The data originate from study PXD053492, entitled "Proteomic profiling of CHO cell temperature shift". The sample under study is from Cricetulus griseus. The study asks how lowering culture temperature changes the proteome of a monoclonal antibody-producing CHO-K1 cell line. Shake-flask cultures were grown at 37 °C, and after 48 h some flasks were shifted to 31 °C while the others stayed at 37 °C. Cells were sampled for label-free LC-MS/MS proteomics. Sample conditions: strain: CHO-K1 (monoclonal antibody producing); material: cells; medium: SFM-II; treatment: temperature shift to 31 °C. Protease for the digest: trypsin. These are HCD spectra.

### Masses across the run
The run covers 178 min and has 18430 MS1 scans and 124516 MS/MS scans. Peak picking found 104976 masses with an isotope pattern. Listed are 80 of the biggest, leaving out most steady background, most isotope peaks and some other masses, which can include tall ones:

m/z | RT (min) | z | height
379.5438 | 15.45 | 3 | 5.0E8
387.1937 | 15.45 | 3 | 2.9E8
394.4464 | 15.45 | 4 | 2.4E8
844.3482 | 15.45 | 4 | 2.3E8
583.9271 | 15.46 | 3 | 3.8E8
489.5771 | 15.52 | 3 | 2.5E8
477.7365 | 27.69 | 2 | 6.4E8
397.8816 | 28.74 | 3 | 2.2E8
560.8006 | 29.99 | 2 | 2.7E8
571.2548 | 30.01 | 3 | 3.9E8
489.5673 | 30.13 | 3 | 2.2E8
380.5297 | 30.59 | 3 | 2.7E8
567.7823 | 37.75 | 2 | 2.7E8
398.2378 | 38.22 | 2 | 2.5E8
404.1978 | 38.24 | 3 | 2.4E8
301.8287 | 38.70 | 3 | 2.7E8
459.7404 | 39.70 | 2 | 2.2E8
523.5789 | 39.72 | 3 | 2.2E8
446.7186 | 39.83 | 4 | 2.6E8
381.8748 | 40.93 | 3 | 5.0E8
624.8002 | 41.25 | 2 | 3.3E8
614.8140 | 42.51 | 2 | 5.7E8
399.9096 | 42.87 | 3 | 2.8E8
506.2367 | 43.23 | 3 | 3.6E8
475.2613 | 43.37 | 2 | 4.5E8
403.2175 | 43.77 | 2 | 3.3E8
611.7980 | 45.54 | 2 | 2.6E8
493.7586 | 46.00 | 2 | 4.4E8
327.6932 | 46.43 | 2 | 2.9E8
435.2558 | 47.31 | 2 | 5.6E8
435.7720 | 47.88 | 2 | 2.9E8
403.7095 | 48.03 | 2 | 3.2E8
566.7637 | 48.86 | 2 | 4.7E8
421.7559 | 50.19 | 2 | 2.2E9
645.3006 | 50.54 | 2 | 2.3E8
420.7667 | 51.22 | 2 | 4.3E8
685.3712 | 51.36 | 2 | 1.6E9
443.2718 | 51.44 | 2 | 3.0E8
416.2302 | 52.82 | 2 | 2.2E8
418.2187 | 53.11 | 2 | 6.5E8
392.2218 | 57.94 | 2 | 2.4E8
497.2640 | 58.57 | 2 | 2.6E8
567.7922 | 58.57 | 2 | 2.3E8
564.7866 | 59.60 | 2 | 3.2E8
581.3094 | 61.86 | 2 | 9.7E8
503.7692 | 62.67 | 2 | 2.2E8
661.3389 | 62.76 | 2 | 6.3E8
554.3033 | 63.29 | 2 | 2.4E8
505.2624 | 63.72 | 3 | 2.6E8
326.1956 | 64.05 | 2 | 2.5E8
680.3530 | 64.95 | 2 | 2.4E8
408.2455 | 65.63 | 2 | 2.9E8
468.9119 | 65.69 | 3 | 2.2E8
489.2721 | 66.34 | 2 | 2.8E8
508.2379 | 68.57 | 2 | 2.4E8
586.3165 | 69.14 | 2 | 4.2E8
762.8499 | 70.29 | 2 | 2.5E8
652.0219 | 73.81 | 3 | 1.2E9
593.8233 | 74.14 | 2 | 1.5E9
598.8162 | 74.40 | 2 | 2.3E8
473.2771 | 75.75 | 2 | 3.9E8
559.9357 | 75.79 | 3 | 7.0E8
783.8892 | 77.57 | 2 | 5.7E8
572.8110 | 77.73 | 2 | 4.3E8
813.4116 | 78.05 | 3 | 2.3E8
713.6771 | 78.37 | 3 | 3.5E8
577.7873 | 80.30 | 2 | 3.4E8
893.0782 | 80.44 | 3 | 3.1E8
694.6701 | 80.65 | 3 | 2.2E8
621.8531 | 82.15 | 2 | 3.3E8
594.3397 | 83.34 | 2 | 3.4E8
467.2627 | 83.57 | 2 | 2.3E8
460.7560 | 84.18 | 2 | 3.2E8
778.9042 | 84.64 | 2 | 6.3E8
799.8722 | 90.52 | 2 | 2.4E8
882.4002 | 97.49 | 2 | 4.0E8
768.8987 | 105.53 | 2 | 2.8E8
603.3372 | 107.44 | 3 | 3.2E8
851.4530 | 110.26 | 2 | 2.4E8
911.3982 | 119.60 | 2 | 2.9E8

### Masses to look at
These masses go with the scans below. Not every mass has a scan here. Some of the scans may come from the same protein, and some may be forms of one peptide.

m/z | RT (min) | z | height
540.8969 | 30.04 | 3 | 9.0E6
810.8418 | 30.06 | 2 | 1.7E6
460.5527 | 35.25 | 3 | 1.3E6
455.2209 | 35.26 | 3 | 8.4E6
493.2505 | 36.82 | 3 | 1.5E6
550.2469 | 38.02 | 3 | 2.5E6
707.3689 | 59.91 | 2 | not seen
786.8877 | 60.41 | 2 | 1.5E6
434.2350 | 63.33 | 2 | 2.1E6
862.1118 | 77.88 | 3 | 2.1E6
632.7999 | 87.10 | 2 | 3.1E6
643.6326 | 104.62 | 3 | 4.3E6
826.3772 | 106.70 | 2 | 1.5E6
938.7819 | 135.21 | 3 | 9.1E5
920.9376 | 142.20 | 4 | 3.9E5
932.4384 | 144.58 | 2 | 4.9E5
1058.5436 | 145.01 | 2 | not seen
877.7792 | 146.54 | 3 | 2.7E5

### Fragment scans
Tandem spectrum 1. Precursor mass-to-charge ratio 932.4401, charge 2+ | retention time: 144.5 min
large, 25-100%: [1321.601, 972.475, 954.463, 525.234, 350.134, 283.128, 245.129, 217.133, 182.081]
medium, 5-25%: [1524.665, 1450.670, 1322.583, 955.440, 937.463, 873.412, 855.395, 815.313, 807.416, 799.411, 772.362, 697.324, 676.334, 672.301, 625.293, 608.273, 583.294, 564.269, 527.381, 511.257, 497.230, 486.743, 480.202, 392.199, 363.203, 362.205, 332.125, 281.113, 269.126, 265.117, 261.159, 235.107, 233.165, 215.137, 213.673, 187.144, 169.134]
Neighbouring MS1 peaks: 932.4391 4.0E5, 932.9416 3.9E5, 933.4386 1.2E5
Marked peaks:
mz,ion
182.081,y1 +Y
283.128,y2 +T
269.126,b3 +NGP
497.230,b5 +VE
625.293,b7 +GA
772.362,b8 +F
873.412,b9 +T
972.475,b10 +V
1321.601,b13 +FSD
265.117,y2-H2O
480.202,b5-NH3
608.273,b7-NH3
855.395,b9-H2O
954.463,b10-H2O
955.440,b10-NH3
1450.670,b14-H2O
187.144,int(LT-CO)
215.137,int(LT)
233.165,int(FL-CO)
235.107,int(FS)
261.159,int(FL)
332.125,int(FSD-H2O)
350.134,int(FSD)
362.205,int(FLT)
Call: NGPVEGAFTVFSDFLTY (99%)
Source protein: Cathepsin B (Ctsb, G3H0L9)

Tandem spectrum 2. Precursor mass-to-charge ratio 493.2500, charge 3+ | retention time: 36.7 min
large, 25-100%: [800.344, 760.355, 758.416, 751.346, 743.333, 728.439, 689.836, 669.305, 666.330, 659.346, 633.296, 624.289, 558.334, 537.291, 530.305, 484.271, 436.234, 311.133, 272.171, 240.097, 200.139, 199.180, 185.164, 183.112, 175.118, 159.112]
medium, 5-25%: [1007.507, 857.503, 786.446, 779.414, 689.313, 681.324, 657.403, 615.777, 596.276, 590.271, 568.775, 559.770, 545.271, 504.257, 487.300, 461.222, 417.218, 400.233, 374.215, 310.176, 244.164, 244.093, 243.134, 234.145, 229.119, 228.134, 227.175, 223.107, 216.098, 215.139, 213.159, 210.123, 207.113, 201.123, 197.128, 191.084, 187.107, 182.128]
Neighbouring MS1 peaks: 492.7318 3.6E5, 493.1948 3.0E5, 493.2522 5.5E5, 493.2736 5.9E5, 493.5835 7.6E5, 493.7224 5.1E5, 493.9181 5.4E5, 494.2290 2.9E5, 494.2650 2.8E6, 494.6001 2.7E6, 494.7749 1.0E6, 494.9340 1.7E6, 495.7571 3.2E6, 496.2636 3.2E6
Marked peaks:
mz,ion
175.118,y1 +R
272.171,y2 +P
400.233,y3 +Q
537.291,y4 +H
666.330,y5 +E
779.414,y6 +L
1007.507,y8 +NN
504.257,y8 2+
568.775,y9 2+ +E
633.296,y10 2+ +E
689.836,y11 2+ +L
213.159,b2 +VL
559.770,y9-H2O 2+
624.289,y10-H2O 2+
681.324,b6-H2O
185.164,a2
Call: VLEENNLEHQPR (99%)
Source protein: Oxysterol-binding protein (Osbpl3, A0A8C2MEM6)
Likely interfering peptide: EQAVALAQR/2 at m/z 493.27, with y3 374.215, y4 487.300, y5 558.334, y6 657.403, y7 728.439

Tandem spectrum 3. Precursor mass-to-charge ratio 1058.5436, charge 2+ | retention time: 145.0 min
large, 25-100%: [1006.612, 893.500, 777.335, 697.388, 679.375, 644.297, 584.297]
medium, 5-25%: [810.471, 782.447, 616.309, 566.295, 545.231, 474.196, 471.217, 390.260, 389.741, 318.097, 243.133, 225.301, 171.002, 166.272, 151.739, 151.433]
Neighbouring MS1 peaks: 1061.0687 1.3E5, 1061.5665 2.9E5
Marked peaks: none
Call: none found

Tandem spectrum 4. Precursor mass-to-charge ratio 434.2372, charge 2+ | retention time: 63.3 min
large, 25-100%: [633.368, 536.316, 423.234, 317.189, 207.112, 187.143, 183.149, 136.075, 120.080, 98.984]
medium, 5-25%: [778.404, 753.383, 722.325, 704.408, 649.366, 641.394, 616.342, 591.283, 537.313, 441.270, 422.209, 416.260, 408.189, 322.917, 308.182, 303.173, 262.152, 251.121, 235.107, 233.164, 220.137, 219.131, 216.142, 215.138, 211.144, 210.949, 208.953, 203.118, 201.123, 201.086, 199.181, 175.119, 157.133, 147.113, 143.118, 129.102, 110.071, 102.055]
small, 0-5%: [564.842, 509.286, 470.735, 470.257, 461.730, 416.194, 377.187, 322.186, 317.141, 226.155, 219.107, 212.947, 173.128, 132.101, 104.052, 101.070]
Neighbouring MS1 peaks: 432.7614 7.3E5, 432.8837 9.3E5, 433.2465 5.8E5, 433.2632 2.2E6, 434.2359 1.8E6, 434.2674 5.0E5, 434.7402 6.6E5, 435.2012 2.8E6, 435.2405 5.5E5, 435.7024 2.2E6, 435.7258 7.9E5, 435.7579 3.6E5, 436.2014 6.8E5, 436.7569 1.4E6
Marked peaks:
mz,ion
175.119,y1 +R
322.186,y2 +F
423.234,y3 +T
536.316,y4 +L
633.368,y5 +P
317.189,y5 2+
704.408,y6 +A
235.107,b2 +YA
616.342,y5-NH3
308.182,y5-H2O 2+
207.112,a2
183.149,int(PL-CO)
187.143,int(LT-CO)
211.144,int(PL)
215.138,int(LT)
120.080,Imm-F
136.075,Imm-Y
Call: YAPLTFR (99%)
Source protein: NADP-retinol dehydrogenase (H671_5g13949, A0A061I382)

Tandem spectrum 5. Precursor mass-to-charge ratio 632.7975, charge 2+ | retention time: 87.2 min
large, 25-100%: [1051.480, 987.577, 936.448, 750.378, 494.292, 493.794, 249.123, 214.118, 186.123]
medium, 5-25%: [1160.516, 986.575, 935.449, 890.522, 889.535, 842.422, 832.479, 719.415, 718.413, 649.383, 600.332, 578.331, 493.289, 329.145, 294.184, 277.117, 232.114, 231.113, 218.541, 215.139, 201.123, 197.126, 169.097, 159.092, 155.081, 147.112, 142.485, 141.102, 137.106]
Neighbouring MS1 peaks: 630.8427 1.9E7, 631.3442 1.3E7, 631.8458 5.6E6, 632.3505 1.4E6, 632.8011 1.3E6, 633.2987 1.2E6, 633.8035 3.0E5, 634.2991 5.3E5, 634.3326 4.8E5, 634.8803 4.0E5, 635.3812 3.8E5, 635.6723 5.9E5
Marked peaks:
mz,ion
147.112,y1 +K
294.184,y2 +F
578.331,y5 +NGL
750.378,y7 +GD
936.448,y8 +W
1051.480,y9 +D
214.118,b2 +NV
329.145,b3 +D
186.123,a2
159.092,Imm-W
Call: NVDWGDNGLFK (99%)
Source protein: Cathepsin B (Ctsb, G3H0L9)

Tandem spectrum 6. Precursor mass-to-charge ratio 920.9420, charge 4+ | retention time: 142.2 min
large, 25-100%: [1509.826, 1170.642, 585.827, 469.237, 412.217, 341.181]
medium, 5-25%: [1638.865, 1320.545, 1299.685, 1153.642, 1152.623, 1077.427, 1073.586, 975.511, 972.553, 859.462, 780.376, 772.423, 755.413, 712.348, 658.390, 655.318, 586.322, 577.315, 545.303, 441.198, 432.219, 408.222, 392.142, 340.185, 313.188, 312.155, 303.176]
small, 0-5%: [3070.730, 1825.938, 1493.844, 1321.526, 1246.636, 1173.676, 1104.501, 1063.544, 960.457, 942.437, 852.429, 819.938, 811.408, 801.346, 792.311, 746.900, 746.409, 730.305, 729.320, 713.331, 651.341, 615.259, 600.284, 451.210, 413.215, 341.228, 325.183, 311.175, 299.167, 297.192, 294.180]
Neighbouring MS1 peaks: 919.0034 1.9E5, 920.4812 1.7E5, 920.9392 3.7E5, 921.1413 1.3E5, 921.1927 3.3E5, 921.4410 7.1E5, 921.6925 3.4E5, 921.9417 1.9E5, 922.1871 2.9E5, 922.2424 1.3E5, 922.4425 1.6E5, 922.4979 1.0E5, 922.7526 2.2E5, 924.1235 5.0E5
Marked peaks:
mz,ion
303.176,y2 +QR
432.219,y3 +E
545.303,y4 +I
658.390,y5 +I
772.423,y6 +N
859.462,y7 +S
972.553,y8 +L
1073.586,y9 +T
1170.642,y10 +P
585.827,y10 2+
1299.685,y11 +E
1509.826,y13 +PL
755.413,y13 2+
1638.865,y14 +E
819.938,y14 2+
975.511,y17 2+ +PDV
341.181,b4
412.217,b5 +A
469.237,b6 +G
655.318,b7 +W
712.348,b8 +G
811.408,b9 +V
1152.623,y10-H2O
577.315,y10-NH3 2+
746.409,y13-H2O 2+
746.900,y13-NH3 2+
313.188,a4
312.155,int(PDV)
340.185,int(EPL)
392.142,int(FED)
441.198,int(PDVE)
Call: [+42.0106]-AAGVAGWGVEAEEFEDAPDVEPLEPTLSNIIEQR (99%)
Source protein: ATPase Asna1 (ASNA1, A0A061IEH0)

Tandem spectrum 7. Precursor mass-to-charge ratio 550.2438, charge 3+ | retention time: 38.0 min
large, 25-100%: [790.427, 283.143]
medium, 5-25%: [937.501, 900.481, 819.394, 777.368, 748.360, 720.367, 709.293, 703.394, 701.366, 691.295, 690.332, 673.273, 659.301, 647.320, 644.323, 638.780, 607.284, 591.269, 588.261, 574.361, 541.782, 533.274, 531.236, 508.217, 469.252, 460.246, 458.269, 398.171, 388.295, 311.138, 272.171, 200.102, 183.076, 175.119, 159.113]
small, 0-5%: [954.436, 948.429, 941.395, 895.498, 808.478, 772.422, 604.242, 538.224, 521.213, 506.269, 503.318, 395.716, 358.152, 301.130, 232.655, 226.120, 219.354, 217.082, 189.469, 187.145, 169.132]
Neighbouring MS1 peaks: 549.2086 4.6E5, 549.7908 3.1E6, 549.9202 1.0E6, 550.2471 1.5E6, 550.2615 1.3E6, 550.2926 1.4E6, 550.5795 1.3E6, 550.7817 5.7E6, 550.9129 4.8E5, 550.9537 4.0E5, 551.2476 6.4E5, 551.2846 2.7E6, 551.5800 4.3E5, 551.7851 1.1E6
Marked peaks:
mz,ion
591.269,y5
690.332,y6 +V
777.368,y7 +S
301.130,b2 +HY
358.152,b3 +G
521.213,b4 +Y
709.293,b6 +TS
604.242,b5-H2O
691.295,b6-H2O
941.395,b8-H2O
Call: HYGYTSYSVSNNEK (90%)
Source protein: Cathepsin B (Ctsb, G3H0L9)
Likely interfering peptide: YFSEADKIK/2 at m/z 550.78, with b2 311.138, b3 398.171, y4 503.318, y6 703.394, y7 790.427, y8 937.501

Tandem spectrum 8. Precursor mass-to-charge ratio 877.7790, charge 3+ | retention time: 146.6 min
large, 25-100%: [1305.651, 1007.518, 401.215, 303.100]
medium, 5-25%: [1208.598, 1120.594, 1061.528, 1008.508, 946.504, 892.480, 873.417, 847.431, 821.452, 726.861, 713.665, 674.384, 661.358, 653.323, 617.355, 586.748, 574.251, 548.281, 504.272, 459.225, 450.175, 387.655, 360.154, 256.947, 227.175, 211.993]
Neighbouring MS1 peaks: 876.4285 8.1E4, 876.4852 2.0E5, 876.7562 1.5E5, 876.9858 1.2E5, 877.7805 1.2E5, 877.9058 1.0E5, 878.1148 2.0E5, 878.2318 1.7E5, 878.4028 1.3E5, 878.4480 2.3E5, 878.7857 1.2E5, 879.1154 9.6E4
Marked peaks:
mz,ion
504.272,y4
617.355,y5 +L
674.384,y6 +G
821.452,y7 +F
892.480,y8 +A
1007.518,y9 +D
1120.594,y10 +L
Call: ENSVDEPQC[+57.0215]LLLLLDAFGLLESR (90%)
Source protein: Anaphase-promoting complex subunit 2 (Anapc2, A0A9J7G9Y7)

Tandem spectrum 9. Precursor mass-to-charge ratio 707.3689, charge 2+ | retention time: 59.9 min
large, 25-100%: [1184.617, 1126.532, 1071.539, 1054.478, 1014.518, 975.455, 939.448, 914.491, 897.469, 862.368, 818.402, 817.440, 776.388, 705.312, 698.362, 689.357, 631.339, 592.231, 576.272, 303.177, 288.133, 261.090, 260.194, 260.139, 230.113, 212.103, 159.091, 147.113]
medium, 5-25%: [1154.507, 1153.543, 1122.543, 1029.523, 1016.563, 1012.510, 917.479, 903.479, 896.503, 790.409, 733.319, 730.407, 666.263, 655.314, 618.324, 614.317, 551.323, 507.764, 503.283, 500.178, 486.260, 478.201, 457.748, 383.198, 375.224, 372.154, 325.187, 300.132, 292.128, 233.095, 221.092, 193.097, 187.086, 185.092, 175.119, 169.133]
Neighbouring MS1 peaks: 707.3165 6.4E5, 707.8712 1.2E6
Marked peaks:
mz,ion
175.119,y1 +R
576.272,y6
705.312,y7 +E
818.402,y8 +L
917.479,y9 +V
1014.518,y10 +P
507.764,y10 2+
1071.539,y11 +G
1184.617,y12 +L
230.113,b2 +QT
212.103,b2-H2O
325.187,b3-H2O
383.198,b4-NH3
698.362,prec-H2O 2+
Call: QTLGPVLESGGEAR (99%)
Source protein: Oxysterol-binding protein (Osbpl3, A0A8C2MEM6)
Likely interfering peptide: GQNVLLTENAEVK/2 at m/z 707.88, with y1 147.113, b3 300.132, y3 375.224, y8 903.479, y9 1016.563

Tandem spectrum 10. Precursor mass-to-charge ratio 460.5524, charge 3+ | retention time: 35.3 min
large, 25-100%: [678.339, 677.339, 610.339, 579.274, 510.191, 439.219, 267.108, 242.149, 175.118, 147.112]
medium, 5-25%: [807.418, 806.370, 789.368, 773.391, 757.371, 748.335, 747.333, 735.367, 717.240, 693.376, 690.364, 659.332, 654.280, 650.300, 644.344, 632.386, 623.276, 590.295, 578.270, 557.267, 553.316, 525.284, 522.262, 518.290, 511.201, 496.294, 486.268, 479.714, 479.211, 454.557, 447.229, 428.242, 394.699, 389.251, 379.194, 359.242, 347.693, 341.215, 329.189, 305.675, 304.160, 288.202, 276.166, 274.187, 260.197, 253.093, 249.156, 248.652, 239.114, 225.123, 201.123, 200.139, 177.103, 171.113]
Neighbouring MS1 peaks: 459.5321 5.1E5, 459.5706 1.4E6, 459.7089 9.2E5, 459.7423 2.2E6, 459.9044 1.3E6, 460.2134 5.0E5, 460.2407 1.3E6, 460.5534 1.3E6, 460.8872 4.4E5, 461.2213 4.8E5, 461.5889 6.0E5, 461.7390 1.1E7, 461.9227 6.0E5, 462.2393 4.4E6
Marked peaks:
mz,ion
175.118,y1 +R
288.202,y2 +I
359.242,y3 +A
496.294,y4 +H
248.652,y4 2+
553.316,y5 +G
610.339,y6 +G
305.675,y6 2+
757.371,y7 +M[+15.9949]
379.194,y7 2+
557.267,y11 2+
267.108,b2 +HE
510.191,b5 +AGD
623.276,b6 +I
693.376,y7-CH4SO
239.114,a2
439.219,prec-CH4SO 3+
454.557,prec-H2O 3+
Call: HEAGDIM[+15.9949]GGHAIR (99%)
Source protein: Cathepsin B (Ctsb, G3H0L9)

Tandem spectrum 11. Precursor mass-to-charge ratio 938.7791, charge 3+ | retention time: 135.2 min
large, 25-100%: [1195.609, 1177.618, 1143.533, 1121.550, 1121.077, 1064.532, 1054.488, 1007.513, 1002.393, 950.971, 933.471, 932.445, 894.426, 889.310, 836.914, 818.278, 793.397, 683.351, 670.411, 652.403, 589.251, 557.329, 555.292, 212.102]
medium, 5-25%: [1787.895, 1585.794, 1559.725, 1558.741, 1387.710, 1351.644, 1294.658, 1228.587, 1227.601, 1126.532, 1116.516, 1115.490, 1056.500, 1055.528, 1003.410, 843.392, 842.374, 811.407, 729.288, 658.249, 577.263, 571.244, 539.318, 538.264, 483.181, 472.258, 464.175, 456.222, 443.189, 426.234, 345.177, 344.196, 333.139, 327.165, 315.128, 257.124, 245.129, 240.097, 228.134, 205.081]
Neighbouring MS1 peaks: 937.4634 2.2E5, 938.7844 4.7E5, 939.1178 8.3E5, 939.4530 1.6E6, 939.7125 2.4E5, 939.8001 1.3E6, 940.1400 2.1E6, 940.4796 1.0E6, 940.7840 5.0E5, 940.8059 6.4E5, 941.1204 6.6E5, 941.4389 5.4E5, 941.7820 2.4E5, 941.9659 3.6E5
Marked peaks:
mz,ion
205.081,y2 +DA
333.139,y3 +Q
589.251,y5 +QQ
932.445,y8 +PFV
1143.533,y10 +PN
345.177,b4
557.329,b6 +VL
670.411,b7 +I
1227.601,b12
315.128,y3-H2O
443.189,y4-H2O
571.244,y5-H2O
327.165,b4-H2O
426.234,b5-H2O
539.318,b6-H2O
652.403,b7-H2O
344.196,int(PFV)
456.222,int(PNPF)
555.292,int(PNPFV)
658.249,int(PQDGME)
683.351,int(PNPFVQ)
Call: GTSVVLIC[+57.0215]PQDGMEAIPNPFVQQQDA (90%)
Source protein: U6 snRNA-associated Sm-like protein LSm7 (Lsm7, G3HFB8)

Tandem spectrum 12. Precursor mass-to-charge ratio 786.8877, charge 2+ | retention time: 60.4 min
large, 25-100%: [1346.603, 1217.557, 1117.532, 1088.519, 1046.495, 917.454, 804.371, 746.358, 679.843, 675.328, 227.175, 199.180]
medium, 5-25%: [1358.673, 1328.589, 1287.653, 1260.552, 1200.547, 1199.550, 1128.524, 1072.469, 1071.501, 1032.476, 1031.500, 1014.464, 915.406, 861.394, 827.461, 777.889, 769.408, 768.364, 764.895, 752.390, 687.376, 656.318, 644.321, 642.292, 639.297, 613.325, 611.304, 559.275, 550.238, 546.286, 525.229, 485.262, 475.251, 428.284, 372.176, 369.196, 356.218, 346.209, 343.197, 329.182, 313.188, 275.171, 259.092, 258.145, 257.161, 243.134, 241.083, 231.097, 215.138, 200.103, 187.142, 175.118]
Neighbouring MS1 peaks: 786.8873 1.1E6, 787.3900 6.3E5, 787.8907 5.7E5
Marked peaks:
mz,ion
275.171,y2 +QK
346.209,y3 +A
475.251,y4 +E
546.286,y5 +A
675.328,y6 +E
804.371,y7 +E
917.454,y8 +I
1031.500,y9 +N
1088.519,y10 +G
1217.557,y11 +E
1346.603,y12 +E
227.175,b2 +LL
356.218,b3 +E
485.262,b4 +E
656.318,b6 +GN
769.408,b7 +I
257.161,y2-H2O
258.145,y2-NH3
329.182,y3-NH3
1014.464,y9-NH3
1071.501,y10-NH3
1199.550,y11-H2O
1200.547,y11-NH3
1328.589,y12-H2O
639.297,b6-NH3
752.390,b7-NH3
199.180,a2
777.889,prec-H2O 2+
200.103,int(AQ)
215.138,int(LE-CO)
231.097,int(EE-CO)
241.083,int(EE-H2O)
243.134,int(LE)
259.092,int(EE)
372.176,int(LEE)
Call: LLEEGNIEEAEAQK (99%)
Source protein: Oxysterol-binding protein (Osbpl3, A0A8C2MEM6)

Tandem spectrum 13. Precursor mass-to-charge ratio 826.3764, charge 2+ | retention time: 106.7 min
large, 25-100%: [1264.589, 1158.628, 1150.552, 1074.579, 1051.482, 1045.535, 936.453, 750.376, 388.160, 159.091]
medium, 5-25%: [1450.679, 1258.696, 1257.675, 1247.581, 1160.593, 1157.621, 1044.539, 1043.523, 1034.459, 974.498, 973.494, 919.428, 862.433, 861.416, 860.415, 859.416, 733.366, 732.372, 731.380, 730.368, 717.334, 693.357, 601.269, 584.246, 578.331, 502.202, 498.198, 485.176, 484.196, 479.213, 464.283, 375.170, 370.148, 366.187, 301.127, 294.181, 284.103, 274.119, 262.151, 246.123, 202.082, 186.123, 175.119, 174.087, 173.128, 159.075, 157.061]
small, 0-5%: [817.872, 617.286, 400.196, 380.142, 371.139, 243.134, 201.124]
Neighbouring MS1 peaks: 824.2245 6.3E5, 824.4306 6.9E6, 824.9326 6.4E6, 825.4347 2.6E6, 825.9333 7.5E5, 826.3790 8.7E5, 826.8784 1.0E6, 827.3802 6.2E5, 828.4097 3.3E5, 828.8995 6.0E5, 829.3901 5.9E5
Against scan 5, this peptide measures about 387.16 Da heavier. Recurring here: that scan's y2, y5, y7, y8 and y9. Moved by the same mass: scan 5's b2 to 601.269 (b5 here).
Marked peaks:
mz,ion
294.181,y2 +FK
464.283,y4 +GL
578.331,y5 +N
693.357,y6 +D
750.376,y7 +G
936.453,y8 +W
1051.482,y9 +D
1150.552,y10 +V
1264.589,y11 +N
1450.679,y12 +W
202.082,b2 +NS
388.160,b3 +W
502.202,b4 +N
601.269,b5 +V
732.372,y7-H2O
919.428,y8-NH3
1034.459,y9-NH3
1247.581,y11-NH3
717.334,y12-NH3 2+
370.148,b3-H2O
371.139,b3-NH3
484.196,b4-H2O
485.176,b4-NH3
584.246,b5-NH3
174.087,a2
817.872,prec-NH3 2+
246.123,int(SW-CO)
274.119,int(SW)
301.127,int(WN)
400.196,int(WNV)
159.091,Imm-W
Call: NSWNVDWGDNGLFK (99%)
Source protein: Cathepsin B (Ctsb, G3H0L9)

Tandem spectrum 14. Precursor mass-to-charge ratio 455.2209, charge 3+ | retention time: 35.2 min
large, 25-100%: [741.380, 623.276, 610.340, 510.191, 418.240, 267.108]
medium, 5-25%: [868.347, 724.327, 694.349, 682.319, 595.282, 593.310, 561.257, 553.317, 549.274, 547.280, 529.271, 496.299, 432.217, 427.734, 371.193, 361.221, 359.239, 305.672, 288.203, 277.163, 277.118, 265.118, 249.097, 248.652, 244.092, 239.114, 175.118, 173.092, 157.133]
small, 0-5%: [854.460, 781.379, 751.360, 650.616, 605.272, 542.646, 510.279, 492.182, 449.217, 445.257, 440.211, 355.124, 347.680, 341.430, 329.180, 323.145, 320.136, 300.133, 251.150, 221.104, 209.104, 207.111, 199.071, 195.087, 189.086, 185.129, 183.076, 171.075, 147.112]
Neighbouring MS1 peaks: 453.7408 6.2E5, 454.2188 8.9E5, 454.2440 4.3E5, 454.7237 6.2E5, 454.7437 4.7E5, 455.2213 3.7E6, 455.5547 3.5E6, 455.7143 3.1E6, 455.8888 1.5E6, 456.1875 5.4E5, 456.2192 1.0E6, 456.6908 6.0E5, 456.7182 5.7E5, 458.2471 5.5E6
Compared with scan 10, the neutral mass is about 15.99 Da lighter. Recurring here: scan 10's y1, y2, y3, y4, y4 2+, y5, y6 and y6 2+. Shifted by that mass, divided by the ion's charge: that scan's y7 to 741.380, y7 2+ to 371.193, y11 2+ to 549.274.
Marked peaks:
mz,ion
175.118,y1 +R
288.203,y2 +I
359.239,y3 +A
496.299,y4 +H
248.652,y4 2+
553.317,y5 +G
277.163,y5 2+
610.340,y6 +G
305.672,y6 2+
741.380,y7 +M
371.193,y7 2+
854.460,y8 +I
427.734,y8 2+
549.274,y11 2+ +AGD
267.108,b2 +HE
510.191,b5 +AGD
623.276,b6 +I
868.347,b9 +MGG
593.310,y6-NH3
249.097,b2-H2O
320.136,b3-H2O
492.182,b5-H2O
605.272,b6-H2O
239.114,a2
595.282,a6
449.217,prec-H2O 3+
157.133,int(AI-CO)
185.129,int(AI)
195.087,int(GH)
209.104,int(HA)
244.092,int(AGD)
323.145,int(GGHA)
Call: HEAGDIMGGHAIR (99%)
Source protein: Cathepsin B (Ctsb, G3H0L9)
Likely interfering peptide: ESFEGSVR/2 at m/z 455.71, with y4 418.240, y5 547.280, y6 694.349, y7 781.379

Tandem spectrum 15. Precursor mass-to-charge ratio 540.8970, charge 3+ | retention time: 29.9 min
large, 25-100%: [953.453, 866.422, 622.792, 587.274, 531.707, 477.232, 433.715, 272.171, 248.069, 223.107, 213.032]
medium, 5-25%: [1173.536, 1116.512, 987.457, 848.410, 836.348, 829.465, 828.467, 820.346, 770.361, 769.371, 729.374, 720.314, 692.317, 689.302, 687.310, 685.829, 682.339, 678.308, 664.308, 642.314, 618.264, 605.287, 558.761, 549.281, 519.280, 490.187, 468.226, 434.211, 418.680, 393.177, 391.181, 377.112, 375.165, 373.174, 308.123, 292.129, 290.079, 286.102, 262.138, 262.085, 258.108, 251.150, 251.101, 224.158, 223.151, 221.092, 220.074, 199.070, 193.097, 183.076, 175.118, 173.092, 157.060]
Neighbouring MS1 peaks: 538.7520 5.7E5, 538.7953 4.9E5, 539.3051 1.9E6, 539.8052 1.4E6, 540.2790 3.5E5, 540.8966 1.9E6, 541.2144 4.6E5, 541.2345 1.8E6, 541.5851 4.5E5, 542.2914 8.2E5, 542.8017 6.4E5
Marked peaks:
mz,ion
262.138,y2 +DK
391.181,y3 +E
519.280,y4 +K
682.339,y5 +Y
769.371,y6 +S
866.422,y7 +P
433.715,y7 2+
953.453,y8 +S
477.232,y8 2+
1116.512,y9 +Y
558.761,y9 2+
1173.536,y10 +G
587.274,y10 2+
622.792,y11 2+ +A
687.310,y12 2+ +E
248.069,b2 +SC[+57.0215]
377.112,b3 +E
373.174,y3-H2O
848.410,y7-H2O
468.226,y8-H2O 2+
678.308,y12-H2O 2+
220.074,a2
193.097,int(GY-CO)
221.092,int(GY)
223.107,int(YS-CO)
251.101,int(YS)
258.108,int(EAG)
262.085,int(C[+57.0215]E-CO)
290.079,int(C[+57.0215]E)
292.129,int(AGY)
308.123,int(GYS)
605.287,int(PSYKE)
720.314,int(PSYKED)
Call: SC[+57.0215]EAGYSPSYKEDK (99%)
Source protein: Cathepsin B (Ctsb, G3H0L9)

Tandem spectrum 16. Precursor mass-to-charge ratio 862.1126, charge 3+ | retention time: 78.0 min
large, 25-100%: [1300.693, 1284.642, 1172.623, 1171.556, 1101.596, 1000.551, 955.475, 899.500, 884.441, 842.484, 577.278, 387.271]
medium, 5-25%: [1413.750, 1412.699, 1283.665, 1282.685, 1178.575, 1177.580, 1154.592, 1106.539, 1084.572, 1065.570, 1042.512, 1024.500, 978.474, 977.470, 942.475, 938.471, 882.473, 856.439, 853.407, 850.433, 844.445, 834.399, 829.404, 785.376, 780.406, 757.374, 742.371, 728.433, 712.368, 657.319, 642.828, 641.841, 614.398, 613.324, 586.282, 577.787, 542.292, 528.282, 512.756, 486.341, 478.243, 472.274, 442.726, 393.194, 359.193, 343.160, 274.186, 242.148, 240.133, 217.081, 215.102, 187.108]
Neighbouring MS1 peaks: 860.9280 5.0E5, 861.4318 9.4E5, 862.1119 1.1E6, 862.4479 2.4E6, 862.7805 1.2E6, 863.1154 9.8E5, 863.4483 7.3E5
Marked peaks:
mz,ion
274.186,y2 +VR
387.271,y3 +L
486.341,y4 +V
614.398,y5 +Q
728.433,y6 +N
842.484,y7 +N
899.500,y8 +G
1000.551,y9 +T
1101.596,y10 +T
1172.623,y11 +A
1300.693,y12 +Q
215.102,b2 +DV
343.160,b3 +Q
528.282,b5 +KG
657.319,b6 +E
785.376,b7 +Q
393.194,b7 2+
884.441,b8 +V
442.726,b8 2+
955.475,b9 +A
478.243,b9 2+
1042.512,b10 +S
1171.556,b11 +E
586.282,b11 2+
1284.642,b12 +I
642.828,b12 2+
1412.699,b13 +Q
742.371,b14 2+ +A
882.473,y8-NH3
1084.572,y10-NH3
542.292,y10-H2O 2+
1282.685,y12-H2O
1283.665,y12-NH3
641.841,y12-H2O 2+
1024.500,b10-H2O
512.756,b10-H2O 2+
577.278,b11-H2O 2+
977.470,b19-NH3 2+
187.108,a2
856.439,prec-NH3 3+
217.081,int(SE)
242.148,int(IQ)
Call: DVQKGEQVASEIQATTGNNQVLVR (99%)
Source protein: a variant or close relative of NADP-retinol dehydrogenase (H671_5g13949, A0A061I382)

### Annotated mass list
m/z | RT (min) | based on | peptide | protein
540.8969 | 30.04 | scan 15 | SC[+57.0215]EAGYSPSYKEDK | Ctsb
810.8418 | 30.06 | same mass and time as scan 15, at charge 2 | SC[+57.0215]EAGYSPSYKEDK | Ctsb
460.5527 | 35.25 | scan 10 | HEAGDIM[+15.9949]GGHAIR | Ctsb
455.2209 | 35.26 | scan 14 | HEAGDIMGGHAIR | Ctsb
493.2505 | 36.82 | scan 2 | VLEENNLEHQPR | Osbpl3
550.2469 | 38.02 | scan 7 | HYGYTSYSVSNNEK | Ctsb
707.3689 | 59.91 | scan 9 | QTLGPVLESGGEAR | Osbpl3
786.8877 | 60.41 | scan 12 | LLEEGNIEEAEAQK | Osbpl3
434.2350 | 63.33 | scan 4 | YAPLTFR | NADP-retinol dehydrogenase (A0A061I382)
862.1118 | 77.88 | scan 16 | DVQKGEQVASEIQATTGNNQVLVR | a variant or close relative of NADP-retinol dehydrogenase (A0A061I382)
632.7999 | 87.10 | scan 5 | NVDWGDNGLFK | Ctsb
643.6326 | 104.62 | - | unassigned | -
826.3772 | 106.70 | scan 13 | NSWNVDWGDNGLFK | Ctsb
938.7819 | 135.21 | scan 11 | GTSVVLIC[+57.0215]PQDGMEAIPNPFVQQQDA | Lsm7
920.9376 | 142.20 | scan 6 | [+42.0106]-AAGVAGWGVEAEEFEDAPDVEPLEPTLSNIIEQR | ASNA1
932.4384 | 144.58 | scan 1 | NGPVEGAFTVFSDFLTY | Ctsb
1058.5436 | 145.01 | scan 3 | unassigned | -
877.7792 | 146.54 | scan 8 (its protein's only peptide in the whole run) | ENSVDEPQC[+57.0215]LLLLLDAFGLLESR | Anapc2 (rests on one peptide)

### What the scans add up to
- Scans 1, 5, 7, 10, 13, 14 and 15: 6 peptides of Cathepsin B (Ctsb, G3H0L9). These scans cover residues 210-237, 246-262, 269-281 and 298-311 of its 339 residues.
- Scans 2, 9 and 12: 3 peptides of Oxysterol-binding protein (Osbpl3, A0A8C2MEM6). These scans cover residues 495-508, 815-828 and 841-852 of its 886 residues.
- Scans 4 and 16: 2 peptides of NADP-retinol dehydrogenase (H671_5g13949, A0A061I382) or of its close relatives.